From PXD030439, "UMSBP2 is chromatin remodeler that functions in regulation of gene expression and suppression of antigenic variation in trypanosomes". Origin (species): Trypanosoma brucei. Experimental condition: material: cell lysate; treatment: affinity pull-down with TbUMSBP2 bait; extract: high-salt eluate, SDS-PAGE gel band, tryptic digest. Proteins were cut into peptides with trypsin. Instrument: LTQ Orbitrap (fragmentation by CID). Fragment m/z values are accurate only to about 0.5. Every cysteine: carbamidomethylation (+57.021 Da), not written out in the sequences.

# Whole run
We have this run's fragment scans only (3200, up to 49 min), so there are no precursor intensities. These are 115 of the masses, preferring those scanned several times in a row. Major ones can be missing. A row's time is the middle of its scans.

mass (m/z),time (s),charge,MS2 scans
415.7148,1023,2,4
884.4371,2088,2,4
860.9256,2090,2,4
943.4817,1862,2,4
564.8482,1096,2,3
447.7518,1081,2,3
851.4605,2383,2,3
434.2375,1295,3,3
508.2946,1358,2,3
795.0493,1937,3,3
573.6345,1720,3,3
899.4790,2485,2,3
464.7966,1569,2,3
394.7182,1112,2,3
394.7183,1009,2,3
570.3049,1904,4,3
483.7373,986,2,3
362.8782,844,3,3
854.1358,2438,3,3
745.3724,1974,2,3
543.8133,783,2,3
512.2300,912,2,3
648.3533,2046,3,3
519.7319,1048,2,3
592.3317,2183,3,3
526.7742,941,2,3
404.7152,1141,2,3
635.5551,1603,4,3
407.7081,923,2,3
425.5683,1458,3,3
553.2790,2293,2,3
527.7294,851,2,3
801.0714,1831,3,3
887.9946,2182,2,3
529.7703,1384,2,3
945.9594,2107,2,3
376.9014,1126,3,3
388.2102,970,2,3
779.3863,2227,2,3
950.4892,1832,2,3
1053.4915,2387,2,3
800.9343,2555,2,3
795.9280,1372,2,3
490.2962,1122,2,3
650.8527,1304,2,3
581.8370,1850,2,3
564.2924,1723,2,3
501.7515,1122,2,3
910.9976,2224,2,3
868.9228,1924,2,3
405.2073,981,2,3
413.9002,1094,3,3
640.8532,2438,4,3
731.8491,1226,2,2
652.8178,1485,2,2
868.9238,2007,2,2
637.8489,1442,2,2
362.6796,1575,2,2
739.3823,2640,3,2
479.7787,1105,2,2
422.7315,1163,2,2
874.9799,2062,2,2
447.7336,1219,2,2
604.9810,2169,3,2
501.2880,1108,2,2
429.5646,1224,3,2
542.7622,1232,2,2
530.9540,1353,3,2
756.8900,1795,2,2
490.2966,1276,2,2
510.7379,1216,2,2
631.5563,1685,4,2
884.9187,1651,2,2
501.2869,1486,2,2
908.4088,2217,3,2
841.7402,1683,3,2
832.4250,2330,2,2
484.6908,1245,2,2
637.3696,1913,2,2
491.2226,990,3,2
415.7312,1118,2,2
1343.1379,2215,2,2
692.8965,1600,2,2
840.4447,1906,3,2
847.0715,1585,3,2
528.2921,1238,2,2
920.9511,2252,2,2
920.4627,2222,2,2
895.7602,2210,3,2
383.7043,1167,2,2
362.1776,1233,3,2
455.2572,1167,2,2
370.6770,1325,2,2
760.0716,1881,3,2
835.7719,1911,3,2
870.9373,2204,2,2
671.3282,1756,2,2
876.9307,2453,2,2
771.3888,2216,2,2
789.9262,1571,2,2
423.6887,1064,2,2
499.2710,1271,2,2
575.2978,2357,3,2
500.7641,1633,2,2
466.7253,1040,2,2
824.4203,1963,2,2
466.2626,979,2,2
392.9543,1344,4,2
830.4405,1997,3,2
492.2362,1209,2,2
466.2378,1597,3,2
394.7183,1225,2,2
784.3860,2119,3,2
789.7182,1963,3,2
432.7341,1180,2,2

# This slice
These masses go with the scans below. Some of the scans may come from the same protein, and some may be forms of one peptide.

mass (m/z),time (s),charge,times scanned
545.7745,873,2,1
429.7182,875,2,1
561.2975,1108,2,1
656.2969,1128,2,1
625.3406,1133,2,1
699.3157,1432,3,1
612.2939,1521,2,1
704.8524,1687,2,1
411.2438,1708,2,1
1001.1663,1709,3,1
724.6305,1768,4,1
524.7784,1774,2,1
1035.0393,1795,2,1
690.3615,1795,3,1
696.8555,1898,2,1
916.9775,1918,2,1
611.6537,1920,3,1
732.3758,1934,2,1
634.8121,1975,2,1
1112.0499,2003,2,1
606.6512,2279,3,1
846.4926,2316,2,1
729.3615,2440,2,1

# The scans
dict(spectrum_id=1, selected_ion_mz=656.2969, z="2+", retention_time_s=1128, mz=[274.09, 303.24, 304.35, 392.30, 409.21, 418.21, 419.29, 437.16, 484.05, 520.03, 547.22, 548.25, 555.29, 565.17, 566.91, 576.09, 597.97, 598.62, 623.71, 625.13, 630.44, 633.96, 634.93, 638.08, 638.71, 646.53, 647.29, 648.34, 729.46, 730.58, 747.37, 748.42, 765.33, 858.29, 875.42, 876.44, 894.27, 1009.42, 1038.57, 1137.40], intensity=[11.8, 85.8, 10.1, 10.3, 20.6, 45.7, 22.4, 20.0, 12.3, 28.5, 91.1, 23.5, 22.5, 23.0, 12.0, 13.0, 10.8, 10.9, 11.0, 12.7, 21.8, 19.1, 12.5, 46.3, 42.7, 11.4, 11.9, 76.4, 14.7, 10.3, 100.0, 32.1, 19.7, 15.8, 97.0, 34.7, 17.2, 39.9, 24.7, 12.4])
Shortlist:
#1 SDAYQVTEDQR [near certain]
Peak assignments:
747.37: y6
875.42: y7
547.22: y4
303.24: y2
648.34: y5
418.21: y3
1009.42: b9
876.44: y7 iso1
748.42: y6 iso1
520.03: y8 2+
1038.57: y8
548.25: y4 iso1
565.17: b5
555.29: y9 2+
409.21: a4
437.16: b4
765.33: b7
894.27: b8
1137.40: b10
274.09: b3

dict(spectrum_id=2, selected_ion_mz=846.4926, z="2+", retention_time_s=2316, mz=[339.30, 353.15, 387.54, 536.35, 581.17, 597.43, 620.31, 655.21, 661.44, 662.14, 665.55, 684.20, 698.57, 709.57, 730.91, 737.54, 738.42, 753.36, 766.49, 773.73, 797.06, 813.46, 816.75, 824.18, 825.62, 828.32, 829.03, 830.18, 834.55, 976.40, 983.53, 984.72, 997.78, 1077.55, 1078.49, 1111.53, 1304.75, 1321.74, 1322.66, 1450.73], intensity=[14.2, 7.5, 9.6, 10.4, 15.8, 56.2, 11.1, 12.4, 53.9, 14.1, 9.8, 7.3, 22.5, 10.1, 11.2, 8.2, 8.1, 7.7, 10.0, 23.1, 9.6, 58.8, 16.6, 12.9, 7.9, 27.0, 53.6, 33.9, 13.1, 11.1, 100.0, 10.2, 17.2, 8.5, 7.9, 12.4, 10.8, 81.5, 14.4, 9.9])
Shortlist:
#1 QLEPLQGIDTPLLVR [near certain]
Peak assignments:
983.53: y9
1321.74: y12
813.46: y7
597.43: y5
661.44: y12 2+
698.57: y6
581.17: b5
1322.66: y12 iso1
1111.53: y10
976.40: b9-H2O
1304.75: y12-NH3
984.72: y9 iso1
709.57: b6
766.49: b7
1450.73: y13
1077.55: b10-H2O
353.15: b3-H2O

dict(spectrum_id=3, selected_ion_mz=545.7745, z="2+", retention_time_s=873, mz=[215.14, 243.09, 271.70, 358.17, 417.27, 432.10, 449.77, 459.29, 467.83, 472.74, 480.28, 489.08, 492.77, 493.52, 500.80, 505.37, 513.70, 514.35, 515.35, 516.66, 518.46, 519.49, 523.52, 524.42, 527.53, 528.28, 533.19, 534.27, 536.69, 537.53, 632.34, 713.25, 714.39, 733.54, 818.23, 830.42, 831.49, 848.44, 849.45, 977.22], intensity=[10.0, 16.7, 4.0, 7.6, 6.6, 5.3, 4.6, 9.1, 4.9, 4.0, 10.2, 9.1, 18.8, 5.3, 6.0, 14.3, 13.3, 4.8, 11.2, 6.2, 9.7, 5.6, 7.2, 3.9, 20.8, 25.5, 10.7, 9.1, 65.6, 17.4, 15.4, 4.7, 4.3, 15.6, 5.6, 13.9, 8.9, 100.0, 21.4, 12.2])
Shortlist:
#1 IEDTNTGNVK [near certain]
Peak assignments:
848.44: y8
536.69: p-H2O 2+
849.45: y8 iso1
243.09: b2
733.54: y7
632.34: y6
830.42: y8-H2O
480.28: y9-H2O 2+
215.14: a2
518.46: y5
459.29: b4
831.49: y8-H2O iso1
358.17: b3
417.27: y4
713.25: b7-H2O

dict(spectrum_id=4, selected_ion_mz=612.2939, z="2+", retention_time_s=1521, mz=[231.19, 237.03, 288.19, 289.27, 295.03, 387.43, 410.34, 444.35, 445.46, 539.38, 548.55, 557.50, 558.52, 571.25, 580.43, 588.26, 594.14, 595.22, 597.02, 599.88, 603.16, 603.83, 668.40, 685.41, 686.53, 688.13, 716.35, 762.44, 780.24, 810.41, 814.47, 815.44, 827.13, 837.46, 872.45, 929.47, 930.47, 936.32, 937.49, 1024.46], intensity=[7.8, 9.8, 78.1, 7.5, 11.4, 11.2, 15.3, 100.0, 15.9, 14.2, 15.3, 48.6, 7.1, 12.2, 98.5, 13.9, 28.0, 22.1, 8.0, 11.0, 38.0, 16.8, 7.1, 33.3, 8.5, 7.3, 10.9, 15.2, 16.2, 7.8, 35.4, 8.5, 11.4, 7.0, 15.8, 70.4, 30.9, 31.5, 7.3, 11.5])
Shortlist:
#1 M[+15.9949]M[+15.9949]DEQLGVLR [near certain]
Peak assignments:
444.35: y4
288.19: y2
929.47: y8
557.50: y5
603.16: p-H2O 2+
814.47: y7
685.41: y6
936.32: b8
930.47: y8 iso1
780.24: b6
445.46: y4 iso1
295.03: b2
387.43: y3
686.53: y6 iso1
815.44: y7 iso1
937.49: b8 iso1
558.52: y5 iso1
668.40: y6-NH3
837.46: b7

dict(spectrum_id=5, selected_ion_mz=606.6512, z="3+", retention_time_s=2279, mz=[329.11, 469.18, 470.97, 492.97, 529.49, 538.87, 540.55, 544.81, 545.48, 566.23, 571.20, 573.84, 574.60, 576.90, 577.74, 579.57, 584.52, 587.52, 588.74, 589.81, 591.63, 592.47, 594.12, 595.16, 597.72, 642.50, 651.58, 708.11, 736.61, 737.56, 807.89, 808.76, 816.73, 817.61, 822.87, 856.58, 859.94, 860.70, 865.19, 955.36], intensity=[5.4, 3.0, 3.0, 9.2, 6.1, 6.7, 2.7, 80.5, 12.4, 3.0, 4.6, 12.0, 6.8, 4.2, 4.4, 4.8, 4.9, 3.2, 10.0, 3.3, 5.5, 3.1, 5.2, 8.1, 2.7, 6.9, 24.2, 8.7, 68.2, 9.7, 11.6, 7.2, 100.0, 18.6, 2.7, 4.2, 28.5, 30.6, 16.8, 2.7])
Shortlist:
#1 VSCGIEDAEDLVAALKK [very likely]
Peak assignments:
816.73: y15 2+
544.81: y15 3+
736.61: y14 2+
859.94: y16 2+
651.58: y12 2+
573.84: y16 3+
807.89: y15-NH3 2+ or y15-H2O 2+
708.11: y13 2+
595.16: b11 2+
529.49: y10 2+
329.11: b3-H2O

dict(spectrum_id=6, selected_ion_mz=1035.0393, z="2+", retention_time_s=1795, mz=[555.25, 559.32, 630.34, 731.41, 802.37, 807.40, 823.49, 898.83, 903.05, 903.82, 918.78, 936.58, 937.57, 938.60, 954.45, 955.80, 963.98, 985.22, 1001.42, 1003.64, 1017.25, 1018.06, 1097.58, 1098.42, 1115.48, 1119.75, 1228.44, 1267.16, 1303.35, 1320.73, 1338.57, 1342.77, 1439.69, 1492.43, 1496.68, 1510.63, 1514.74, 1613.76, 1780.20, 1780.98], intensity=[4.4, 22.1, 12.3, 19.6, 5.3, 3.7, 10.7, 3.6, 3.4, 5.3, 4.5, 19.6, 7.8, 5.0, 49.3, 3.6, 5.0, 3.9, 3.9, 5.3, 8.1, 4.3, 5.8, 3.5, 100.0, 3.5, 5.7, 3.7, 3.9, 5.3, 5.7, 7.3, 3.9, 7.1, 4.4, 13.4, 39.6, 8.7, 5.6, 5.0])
Shortlist:
#1 AALTVVGDNLPDTATAGNVNR [near certain]
Peak assignments:
1115.48: y11
954.45: b10
1514.74: y15
559.32: y5
936.58: b10-H2O
731.41: y7
1510.63: b16
630.34: y6
823.49: b9-H2O
1613.76: y16
1342.77: y13
1097.58: y11-H2O
1228.44: y12
1338.57: b14
1320.73: b14-H2O
802.37: y8
963.98: y19 2+
1496.68: y15-H2O
555.25: b6
1001.42: y10-NH3
807.40: y16 2+

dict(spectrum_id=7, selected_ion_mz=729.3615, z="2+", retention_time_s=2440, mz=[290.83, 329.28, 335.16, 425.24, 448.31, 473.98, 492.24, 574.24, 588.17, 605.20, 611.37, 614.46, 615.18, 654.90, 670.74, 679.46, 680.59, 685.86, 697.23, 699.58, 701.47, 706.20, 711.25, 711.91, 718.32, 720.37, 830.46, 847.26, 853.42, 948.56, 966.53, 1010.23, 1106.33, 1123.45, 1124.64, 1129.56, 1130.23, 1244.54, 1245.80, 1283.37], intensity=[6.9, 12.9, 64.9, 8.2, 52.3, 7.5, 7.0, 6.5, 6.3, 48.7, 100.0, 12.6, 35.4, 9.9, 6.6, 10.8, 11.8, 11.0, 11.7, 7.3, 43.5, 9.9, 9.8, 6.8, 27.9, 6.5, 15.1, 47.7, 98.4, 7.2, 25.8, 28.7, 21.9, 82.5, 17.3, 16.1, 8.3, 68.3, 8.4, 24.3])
Shortlist:
#1 NVDYLLEYLCR [near certain]
Peak assignments:
611.37: y4
853.42: y6
1123.45: b9
1244.54: y9
335.16: y2
448.31: y3
605.20: b5
847.26: b7
1010.23: b8
718.32: b6
966.53: y7
1283.37: b10
1124.64: b9 iso1
1129.56: y8
830.46: b7-NH3
329.28: b3
473.98: b4-H2O
948.56: y7-H2O
492.24: b4
720.37: p-H2O 2+
588.17: b5-NH3

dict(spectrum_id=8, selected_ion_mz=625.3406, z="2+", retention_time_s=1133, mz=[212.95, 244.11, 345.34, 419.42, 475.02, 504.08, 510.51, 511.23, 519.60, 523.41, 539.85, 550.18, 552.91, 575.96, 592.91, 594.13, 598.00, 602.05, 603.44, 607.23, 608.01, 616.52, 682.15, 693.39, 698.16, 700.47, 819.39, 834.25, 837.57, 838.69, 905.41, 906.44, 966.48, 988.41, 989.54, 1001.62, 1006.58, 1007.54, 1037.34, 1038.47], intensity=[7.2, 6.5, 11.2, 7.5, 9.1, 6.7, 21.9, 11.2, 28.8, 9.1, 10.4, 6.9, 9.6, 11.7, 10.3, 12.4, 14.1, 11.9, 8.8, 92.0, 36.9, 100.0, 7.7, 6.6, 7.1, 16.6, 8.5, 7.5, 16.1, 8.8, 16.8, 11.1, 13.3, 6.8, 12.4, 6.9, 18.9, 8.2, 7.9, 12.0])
Shortlist:
#1 VIAEHFHATPK [near certain]
Peak assignments:
616.52: p-H2O 2+
519.60: y9 2+
510.51: y9-H2O 2+
1006.58: b9
905.41: b8
700.47: y6
837.57: y7
966.48: y8
575.96: y10 2+
345.34: y3
906.44: b8 iso1
475.02: y8-H2O 2+
838.69: y7 iso1
1007.54: b9 iso1
419.42: y7 2+
834.25: b7
550.18: b5
988.41: b9-H2O
504.08: b9 2+
244.11: y2

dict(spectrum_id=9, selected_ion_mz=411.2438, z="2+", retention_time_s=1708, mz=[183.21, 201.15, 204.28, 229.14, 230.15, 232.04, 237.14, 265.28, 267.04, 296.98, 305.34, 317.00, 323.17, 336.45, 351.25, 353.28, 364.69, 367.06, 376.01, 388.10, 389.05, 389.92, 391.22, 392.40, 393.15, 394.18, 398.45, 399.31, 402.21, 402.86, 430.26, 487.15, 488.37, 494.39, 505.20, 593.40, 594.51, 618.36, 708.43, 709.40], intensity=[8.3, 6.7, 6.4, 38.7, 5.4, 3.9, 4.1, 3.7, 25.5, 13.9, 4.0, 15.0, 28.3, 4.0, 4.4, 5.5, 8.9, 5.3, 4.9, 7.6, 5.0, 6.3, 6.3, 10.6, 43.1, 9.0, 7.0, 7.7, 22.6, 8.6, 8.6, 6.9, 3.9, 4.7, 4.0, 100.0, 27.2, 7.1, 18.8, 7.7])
Shortlist:
#1 LDYLLGK [near certain]
Peak assignments:
593.40: y5
229.14: b2
594.51: y5 iso1
402.21: p-H2O 2+
708.43: y6
392.40: b3
430.26: y4
709.40: y6 iso1
618.36: b5
201.15: a2
204.28: y2
505.20: b4

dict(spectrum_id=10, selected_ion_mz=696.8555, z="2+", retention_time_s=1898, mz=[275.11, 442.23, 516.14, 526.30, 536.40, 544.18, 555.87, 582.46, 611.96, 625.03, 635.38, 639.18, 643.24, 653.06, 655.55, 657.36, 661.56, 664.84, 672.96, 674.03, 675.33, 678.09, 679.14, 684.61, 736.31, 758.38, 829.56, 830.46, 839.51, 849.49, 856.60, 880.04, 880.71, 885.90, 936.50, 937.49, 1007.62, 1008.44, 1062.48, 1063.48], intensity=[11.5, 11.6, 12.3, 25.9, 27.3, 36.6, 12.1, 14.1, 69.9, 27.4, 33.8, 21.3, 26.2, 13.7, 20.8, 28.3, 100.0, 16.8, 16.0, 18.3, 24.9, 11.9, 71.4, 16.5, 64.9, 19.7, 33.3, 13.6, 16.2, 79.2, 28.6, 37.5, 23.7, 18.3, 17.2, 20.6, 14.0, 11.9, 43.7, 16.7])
Shortlist:
#1 GLCGGVLTVETMR [near certain]
Peak assignments:
849.49: y7
611.96: y11 2+
736.31: y6
1062.48: y10
544.18: b6
635.38: y5
657.36: b7
536.40: y4
526.30: b6-H2O
758.38: b8
1063.48: y10 iso1
839.51: b9-H2O

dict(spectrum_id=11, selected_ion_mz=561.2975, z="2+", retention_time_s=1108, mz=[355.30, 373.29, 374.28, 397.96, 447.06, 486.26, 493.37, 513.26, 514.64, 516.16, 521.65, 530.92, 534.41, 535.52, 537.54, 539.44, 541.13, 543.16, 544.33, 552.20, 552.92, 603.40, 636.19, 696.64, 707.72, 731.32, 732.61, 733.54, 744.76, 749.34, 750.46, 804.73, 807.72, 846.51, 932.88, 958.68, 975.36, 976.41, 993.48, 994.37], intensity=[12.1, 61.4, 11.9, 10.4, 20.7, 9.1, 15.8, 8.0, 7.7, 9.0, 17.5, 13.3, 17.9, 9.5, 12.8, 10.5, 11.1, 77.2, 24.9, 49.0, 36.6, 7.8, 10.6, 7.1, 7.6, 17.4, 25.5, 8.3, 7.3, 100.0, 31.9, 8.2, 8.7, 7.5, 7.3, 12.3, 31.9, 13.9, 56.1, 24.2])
Shortlist:
#1 KGETGYIPEK [near certain]
Peak assignments:
749.34: b7
373.29: y3
993.48: y9
552.20: p-H2O 2+
975.36: b9
750.46: b7 iso1
994.37: y9 iso1
731.32: b7-H2O
976.41: b9 iso1
374.28: y3 iso1
636.19: b6
486.26: y4
846.51: b8

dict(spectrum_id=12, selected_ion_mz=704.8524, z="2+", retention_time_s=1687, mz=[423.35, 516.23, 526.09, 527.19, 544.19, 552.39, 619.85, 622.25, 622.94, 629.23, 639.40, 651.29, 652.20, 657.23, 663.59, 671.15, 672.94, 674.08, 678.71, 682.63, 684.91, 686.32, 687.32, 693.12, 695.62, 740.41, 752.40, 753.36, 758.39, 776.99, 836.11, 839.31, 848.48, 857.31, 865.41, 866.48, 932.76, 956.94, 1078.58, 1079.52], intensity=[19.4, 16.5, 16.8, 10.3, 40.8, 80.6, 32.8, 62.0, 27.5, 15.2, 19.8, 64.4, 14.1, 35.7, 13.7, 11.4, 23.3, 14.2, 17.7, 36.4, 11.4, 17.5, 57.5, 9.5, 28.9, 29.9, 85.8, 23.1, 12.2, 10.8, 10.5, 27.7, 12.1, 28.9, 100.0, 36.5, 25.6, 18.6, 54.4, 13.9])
Against scan 10, the neutral mass is about 15.99 Da heavier. The peaks in common include scan 10's b6, b7 and b8. Shifted by that mass: that scan's y4 to 552.39, y5 to 651.29, y6 to 752.40, y7 to 865.41, y10 to 1078.58.
Shortlist:
#1 GLCGGVLTVETM[+15.9949]R [near certain]
Peak assignments:
865.41: y7
752.40: y6
552.39: y4
651.29: y5
1078.58: y10
544.19: b6
866.48: y7 iso1
657.23: b7
619.85: y11 2+
740.41: b8-H2O
695.62: p-H2O 2+
857.31: b9
839.31: b9-H2O
753.36: y6 iso1
639.40: b7-H2O
423.35: y3
526.09: b6-H2O
652.20: y5 iso1
1079.52: y10 iso1
758.39: b8
848.48: y7-NH3

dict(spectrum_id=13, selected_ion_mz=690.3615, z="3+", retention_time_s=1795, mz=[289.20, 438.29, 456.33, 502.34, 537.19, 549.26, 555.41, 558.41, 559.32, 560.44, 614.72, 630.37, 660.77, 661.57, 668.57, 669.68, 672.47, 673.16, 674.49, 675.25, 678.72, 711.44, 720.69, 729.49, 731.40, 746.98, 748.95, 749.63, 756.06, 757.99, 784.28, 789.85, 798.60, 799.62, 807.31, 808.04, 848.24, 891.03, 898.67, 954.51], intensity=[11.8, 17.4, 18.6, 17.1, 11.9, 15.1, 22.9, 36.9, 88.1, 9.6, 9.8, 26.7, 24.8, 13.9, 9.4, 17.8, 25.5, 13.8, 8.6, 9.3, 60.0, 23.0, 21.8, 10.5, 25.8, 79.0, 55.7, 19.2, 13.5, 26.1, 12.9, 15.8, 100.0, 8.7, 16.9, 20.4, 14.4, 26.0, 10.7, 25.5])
The same neutral mass as scan 6, at another charge and at about the same time. Shared peaks include scan 6's b6, b10, y5, y6, y7 and y16 2+.
Shortlist:
#1 AALTVVGDNLPDTATAGNVNR [near certain]
Peak assignments:
798.60: y16-H2O 2+
559.32: y5
746.98: b16-H2O 2+
748.95: y15-H2O 2+
558.41: y11 2+
630.37: y6
757.99: y15 2+
891.03: b19 2+
731.40: y7
954.51: b10
711.44: b15-H2O 2+
555.41: b6
456.33: b5
438.29: b5-H2O
502.34: y4
807.31: y16 2+
756.06: b16 2+
289.20: y2
898.67: y18-H2O 2+
729.49: y14 2+
614.72: y12 2+
560.44: y5 iso1

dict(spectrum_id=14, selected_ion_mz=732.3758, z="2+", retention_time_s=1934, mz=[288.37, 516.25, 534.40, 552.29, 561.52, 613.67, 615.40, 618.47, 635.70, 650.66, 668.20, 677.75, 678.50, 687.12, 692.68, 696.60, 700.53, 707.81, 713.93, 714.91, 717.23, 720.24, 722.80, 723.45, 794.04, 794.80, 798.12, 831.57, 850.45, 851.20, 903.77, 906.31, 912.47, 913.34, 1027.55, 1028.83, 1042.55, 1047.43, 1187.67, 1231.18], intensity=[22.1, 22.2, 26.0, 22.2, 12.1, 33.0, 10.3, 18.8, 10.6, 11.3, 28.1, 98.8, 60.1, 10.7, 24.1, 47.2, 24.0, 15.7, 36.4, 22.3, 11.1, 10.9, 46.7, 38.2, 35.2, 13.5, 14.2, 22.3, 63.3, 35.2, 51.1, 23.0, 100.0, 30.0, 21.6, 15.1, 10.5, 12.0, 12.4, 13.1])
Shortlist:
#1 YGTDDPSLVVELR [near certain]
Peak assignments:
912.47: y8
723.45: p-H2O 2+
913.34: y8 iso1
552.29: b5
516.25: y4
288.37: y2
1027.55: y9
1047.43: b10
650.66: y12 2+
615.40: y5

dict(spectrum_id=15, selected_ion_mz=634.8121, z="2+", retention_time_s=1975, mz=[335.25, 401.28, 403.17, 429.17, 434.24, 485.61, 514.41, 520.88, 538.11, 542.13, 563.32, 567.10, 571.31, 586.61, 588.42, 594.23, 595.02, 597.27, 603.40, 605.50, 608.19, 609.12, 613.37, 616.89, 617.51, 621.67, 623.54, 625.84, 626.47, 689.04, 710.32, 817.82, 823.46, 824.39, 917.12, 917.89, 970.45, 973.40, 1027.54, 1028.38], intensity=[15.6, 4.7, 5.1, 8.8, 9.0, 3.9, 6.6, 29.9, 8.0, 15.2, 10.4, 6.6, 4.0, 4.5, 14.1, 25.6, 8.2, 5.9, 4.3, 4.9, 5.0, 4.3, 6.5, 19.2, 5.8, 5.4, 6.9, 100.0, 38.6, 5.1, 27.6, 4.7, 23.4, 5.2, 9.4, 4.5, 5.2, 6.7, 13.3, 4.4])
Shortlist:
#1 QLGFLM[+15.9949]EVCR [near certain]
Peak assignments:
625.84: p-H2O 2+
710.32: y5
823.46: y6
335.25: y2
1027.54: y8
563.32: y4
434.24: y3
429.17: b4-NH3
514.41: y8 2+
970.45: y7
824.39: y6 iso1
1028.38: y8 iso1

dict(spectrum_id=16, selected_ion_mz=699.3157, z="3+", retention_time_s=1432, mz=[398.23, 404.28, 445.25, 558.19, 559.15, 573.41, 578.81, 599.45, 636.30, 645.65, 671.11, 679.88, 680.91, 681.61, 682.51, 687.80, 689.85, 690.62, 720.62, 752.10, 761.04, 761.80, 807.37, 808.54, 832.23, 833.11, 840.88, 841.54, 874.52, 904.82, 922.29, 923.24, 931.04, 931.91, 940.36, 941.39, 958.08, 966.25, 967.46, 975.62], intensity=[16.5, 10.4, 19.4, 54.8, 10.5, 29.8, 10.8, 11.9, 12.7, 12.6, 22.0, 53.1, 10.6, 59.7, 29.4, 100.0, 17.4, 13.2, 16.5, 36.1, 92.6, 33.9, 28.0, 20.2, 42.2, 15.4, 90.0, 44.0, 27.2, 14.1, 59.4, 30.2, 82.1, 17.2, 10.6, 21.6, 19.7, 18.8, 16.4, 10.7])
Shortlist:
#1 ESAQCPKEDEDSFQNIAK [near certain]
Peak assignments:
761.04: y13 2+
840.88: y14 2+
931.04: b16-H2O 2+
922.29: y8
558.19: b5-H2O
679.88: b12-H2O 2+
923.24: y8 iso1
573.41: y5
807.37: y7
874.52: b15-H2O 2+
445.25: y4
398.23: b4-H2O
720.62: y6
904.82: y15 2+
636.30: b11-H2O 2+
645.65: b11 2+
578.81: b10-H2O 2+
975.62: b17 2+
940.36: y16 2+ or b16 2+
404.28: y7 2+

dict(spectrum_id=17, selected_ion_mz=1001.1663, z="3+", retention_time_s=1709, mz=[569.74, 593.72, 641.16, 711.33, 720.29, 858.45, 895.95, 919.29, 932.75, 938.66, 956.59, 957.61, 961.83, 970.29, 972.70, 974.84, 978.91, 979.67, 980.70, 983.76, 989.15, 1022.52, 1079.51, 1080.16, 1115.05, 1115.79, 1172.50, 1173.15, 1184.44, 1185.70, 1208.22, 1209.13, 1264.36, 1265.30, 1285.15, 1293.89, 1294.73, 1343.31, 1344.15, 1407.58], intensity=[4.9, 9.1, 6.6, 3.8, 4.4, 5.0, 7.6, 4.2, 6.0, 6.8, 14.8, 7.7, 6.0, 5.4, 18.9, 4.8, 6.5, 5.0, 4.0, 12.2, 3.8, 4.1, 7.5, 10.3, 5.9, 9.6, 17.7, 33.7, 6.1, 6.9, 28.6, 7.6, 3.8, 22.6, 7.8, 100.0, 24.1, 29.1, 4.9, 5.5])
Shortlist:
#1 STGAVGNADADVSAASQQADGTAPLIDKGVSK [very likely]
Peak assignments:
1293.89: y27 2+
1343.31: y28 2+
1208.22: y25 2+
1265.30: y26 2+
972.70: y20 2+
1172.50: y24 2+
956.59: y9
593.72: y12 2+
957.61: y9 iso1
895.95: y28 3+
1079.51: y22 2+
1185.70: y12
978.91: b22-H2O 2+
1115.05: y23 2+

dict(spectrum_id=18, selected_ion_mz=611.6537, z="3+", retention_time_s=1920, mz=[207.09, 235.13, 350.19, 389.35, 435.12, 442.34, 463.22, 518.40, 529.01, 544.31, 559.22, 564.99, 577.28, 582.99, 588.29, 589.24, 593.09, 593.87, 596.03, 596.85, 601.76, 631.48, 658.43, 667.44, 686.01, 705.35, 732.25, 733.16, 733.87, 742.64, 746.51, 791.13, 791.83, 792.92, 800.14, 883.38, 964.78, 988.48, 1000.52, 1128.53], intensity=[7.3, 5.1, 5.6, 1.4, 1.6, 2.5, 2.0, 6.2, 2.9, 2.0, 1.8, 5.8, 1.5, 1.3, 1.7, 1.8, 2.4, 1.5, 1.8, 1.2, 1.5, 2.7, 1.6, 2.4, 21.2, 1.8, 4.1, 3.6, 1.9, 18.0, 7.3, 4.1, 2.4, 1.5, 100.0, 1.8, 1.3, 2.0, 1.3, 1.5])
Shortlist:
#1 SFDINKPGEVDIETLR [near certain]
Peak assignments:
800.14: y14 2+
686.01: y12 2+
742.64: y13 2+
207.09: a2
746.51: y6
518.40: y4
564.99: y10 2+
350.19: b3
235.13: b2
791.13: y14-H2O 2+
631.48: y5
463.22: b4
988.48: b9

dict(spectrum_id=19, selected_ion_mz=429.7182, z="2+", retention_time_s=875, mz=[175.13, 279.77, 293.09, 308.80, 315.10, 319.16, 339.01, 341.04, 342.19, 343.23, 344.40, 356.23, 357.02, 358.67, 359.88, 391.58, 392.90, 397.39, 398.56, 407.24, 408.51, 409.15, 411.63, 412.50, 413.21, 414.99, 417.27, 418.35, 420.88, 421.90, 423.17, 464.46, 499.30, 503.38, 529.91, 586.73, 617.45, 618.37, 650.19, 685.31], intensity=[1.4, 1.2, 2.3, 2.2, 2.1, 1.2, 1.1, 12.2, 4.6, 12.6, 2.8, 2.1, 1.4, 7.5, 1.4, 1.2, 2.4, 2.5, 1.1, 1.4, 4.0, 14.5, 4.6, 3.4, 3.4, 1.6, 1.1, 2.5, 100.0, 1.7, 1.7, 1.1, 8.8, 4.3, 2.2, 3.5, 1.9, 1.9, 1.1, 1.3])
Shortlist:
#1 QLNCPAR [toss-up]
Peak assignments:
420.88: p-H2O 2+
343.23: y3
499.30: b4-NH3
503.38: y4
356.23: b3

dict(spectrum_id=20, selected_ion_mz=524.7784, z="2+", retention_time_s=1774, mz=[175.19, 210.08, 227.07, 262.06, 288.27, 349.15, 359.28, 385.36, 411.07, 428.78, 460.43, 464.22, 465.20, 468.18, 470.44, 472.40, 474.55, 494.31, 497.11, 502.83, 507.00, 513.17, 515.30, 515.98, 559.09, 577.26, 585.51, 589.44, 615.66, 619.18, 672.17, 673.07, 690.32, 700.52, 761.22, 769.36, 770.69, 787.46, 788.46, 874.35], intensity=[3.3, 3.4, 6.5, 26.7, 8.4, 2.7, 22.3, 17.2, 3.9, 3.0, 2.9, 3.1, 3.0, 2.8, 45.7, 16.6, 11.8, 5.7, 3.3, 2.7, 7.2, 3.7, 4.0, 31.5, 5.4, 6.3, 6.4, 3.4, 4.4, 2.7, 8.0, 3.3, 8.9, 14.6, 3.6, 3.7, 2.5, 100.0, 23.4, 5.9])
Shortlist:
#1 TCSDLLALR [near certain]
Peak assignments:
787.46: y7
515.98: p-H2O 2+
262.06: b2
788.46: y7 iso1
359.28: y3
385.36: y7-H2O 2+
472.40: y4
700.52: y6
474.55: y8 2+
690.32: b6
288.27: y2
585.51: y5
577.26: b5
874.35: b8
175.19: y1
464.22: b4
349.15: b3

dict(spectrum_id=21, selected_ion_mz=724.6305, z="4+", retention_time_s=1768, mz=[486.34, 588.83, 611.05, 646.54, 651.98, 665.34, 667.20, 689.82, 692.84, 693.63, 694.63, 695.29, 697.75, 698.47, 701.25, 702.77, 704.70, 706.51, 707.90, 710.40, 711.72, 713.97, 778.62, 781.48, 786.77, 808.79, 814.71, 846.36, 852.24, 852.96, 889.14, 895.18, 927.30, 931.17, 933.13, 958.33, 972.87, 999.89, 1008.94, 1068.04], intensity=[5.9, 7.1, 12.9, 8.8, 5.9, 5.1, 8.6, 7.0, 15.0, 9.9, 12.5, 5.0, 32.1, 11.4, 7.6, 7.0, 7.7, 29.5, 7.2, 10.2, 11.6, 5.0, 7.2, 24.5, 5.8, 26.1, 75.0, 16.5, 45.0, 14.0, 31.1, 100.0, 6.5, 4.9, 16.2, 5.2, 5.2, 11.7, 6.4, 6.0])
Shortlist:
#1 VNQIVEIRPGQVHTQTGGTFSCTPLR [very likely]
Peak assignments:
895.18: y24 3+ or y16 2+
814.71: y22 3+
852.24: y23 3+
933.13: y25 3+
646.54: y5
486.34: y4
786.77: b14 2+
958.33: b18 2+
665.34: b6-H2O

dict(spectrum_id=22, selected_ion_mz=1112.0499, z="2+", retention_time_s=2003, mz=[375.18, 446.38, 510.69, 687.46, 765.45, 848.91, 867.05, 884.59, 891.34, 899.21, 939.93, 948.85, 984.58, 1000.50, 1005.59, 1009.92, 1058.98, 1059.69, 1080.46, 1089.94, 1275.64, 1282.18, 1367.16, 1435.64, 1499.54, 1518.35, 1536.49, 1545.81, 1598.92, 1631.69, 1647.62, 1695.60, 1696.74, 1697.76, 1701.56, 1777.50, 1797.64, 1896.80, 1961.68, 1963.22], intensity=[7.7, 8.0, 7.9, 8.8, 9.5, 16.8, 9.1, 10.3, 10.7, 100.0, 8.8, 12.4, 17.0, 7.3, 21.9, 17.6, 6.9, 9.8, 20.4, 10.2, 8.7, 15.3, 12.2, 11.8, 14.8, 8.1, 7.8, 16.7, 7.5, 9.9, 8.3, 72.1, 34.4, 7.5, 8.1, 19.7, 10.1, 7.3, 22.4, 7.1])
Shortlist:
#1 LTLVTPVCCTM[+15.9949]DEQIAISR [near certain]
Peak assignments:
899.21: y15 2+
1695.60: y14
1696.74: y14 iso1
1961.68: b17
1777.50: b15
1499.54: y12
948.85: y16 2+
884.59: b8
687.46: y6
1647.62: b14-NH3
1518.35: b13-H2O
446.38: y4
1536.49: b13
375.18: y3

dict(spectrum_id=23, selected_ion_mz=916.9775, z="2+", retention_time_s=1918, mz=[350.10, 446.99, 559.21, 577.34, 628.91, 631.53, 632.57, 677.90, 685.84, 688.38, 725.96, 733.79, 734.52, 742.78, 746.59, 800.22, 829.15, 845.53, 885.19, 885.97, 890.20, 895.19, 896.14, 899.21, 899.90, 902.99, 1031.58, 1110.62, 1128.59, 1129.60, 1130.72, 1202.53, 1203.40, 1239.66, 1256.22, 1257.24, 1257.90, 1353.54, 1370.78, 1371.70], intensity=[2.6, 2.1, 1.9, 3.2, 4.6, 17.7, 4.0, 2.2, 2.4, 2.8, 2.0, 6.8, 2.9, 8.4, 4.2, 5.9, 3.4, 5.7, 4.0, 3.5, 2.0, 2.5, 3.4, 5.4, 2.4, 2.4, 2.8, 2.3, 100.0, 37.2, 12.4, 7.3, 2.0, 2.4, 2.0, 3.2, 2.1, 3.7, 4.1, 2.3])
The same neutral mass as scan 18, in a different charge state and at about the same time. Shared peaks include that scan's b3, y5, y6, y12 2+, y13 2+ and y14 2+.
Shortlist:
#1 SFDINKPGEVDIETLR [near certain]
Peak assignments:
1128.59: y10
1129.60: y10 iso1
631.53: y5
742.78: y13 2+
1202.53: b11
800.22: y14 2+
845.53: y7
628.91: y11 2+
746.59: y6
1370.78: y12
632.57: y5 iso1
577.34: b5
688.38: b6-NH3
1031.58: y9
350.10: b3
1239.66: y11-NH3
685.84: y12 2+
1110.62: y10-H2O
1371.70: y12 iso1
1203.40: b11 iso1
559.21: b5-H2O

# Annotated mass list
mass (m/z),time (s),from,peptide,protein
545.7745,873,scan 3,IEDTNTGNVK,"Cytosolic nonspecific dipeptidase, putative (Q389B7)"
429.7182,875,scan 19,QLNCPAR (only a guess),"protein-synthesizing GTPase (Q382L1), if the peptide is right"
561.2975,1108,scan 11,KGETGYIPEK,UTP--glucose-1-phosphate uridylyltransferase (Q388T4)
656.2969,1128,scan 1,SDAYQVTEDQR,UTP--glucose-1-phosphate uridylyltransferase (Q388T4)
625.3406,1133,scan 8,VIAEHFHATPK,"Cytosolic nonspecific dipeptidase, putative (Q389B7)"
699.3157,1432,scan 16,ESAQCPKEDEDSFQNIAK,UTP--glucose-1-phosphate uridylyltransferase (Q388T4)
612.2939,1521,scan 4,M[+15.9949]M[+15.9949]DEQLGVLR,UTP--glucose-1-phosphate uridylyltransferase (Q388T4)
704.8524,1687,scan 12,GLCGGVLTVETM[+15.9949]R,"Cytosolic nonspecific dipeptidase, putative (Q389B7)"
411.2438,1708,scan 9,LDYLLGK,UTP--glucose-1-phosphate uridylyltransferase (Q388T4)
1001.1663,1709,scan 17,STGAVGNADADVSAASQQADGTAPLIDKGVSK,"RNA-binding protein, putative (Q385I3)"
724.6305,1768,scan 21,VNQIVEIRPGQVHTQTGGTFSCTPLR,protein-synthesizing GTPase (Q382L1)
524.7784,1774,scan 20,TCSDLLALR,UTP--glucose-1-phosphate uridylyltransferase (Q388T4)
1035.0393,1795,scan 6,AALTVVGDNLPDTATAGNVNR,"Cytosolic nonspecific dipeptidase, putative (Q389B7)"
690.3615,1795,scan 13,AALTVVGDNLPDTATAGNVNR,"Cytosolic nonspecific dipeptidase, putative (Q389B7)"
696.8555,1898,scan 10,GLCGGVLTVETMR,"Cytosolic nonspecific dipeptidase, putative (Q389B7)"
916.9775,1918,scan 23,SFDINKPGEVDIETLR,protein-synthesizing GTPase (Q382L1)
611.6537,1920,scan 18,SFDINKPGEVDIETLR,protein-synthesizing GTPase (Q382L1)
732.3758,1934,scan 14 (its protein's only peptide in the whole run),YGTDDPSLVVELR,Tb07.21H15.560 (rests on one peptide)
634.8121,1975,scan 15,QLGFLM[+15.9949]EVCR,UTP--glucose-1-phosphate uridylyltransferase (Q388T4)
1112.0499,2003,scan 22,LTLVTPVCCTM[+15.9949]DEQIAISR,protein-synthesizing GTPase (Q382L1)
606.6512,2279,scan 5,VSCGIEDAEDLVAALKK,plant cystathionine gamma-synthase (Q38DH3)
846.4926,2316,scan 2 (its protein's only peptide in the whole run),QLEPLQGIDTPLLVR,Uncharacterized protein (Q38DB6) (rests on one peptide)
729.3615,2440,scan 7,NVDYLLEYLCR,protein-synthesizing GTPase (Q382L1)

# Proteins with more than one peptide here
- Scans 1, 4, 9, 11, 15, 16 and 20: 7 peptides of UTP--glucose-1-phosphate uridylyltransferase (Tb10.389.0330, Q388T4). These scans cover residues 42-51, 205-211, 240-249, 281-298, 317-326 and 378-397 of its 485 residues.
- Scans 3, 6, 8, 10, 12 and 13: 4 peptides of Cytosolic nonspecific dipeptidase, putative (Tb10.389.1480, Q389B7). These scans cover residues 210-222, 248-257, 309-329 and 461-471 of its 475 residues.
- Scans 7, 18, 21, 22 and 23: 4 peptides of protein-synthesizing GTPase (Tb11.01.4830, Q382L1). These scans cover residues 238-248, 267-282, 297-322 and 436-454 of its 477 residues. Scan 19 may belong here too.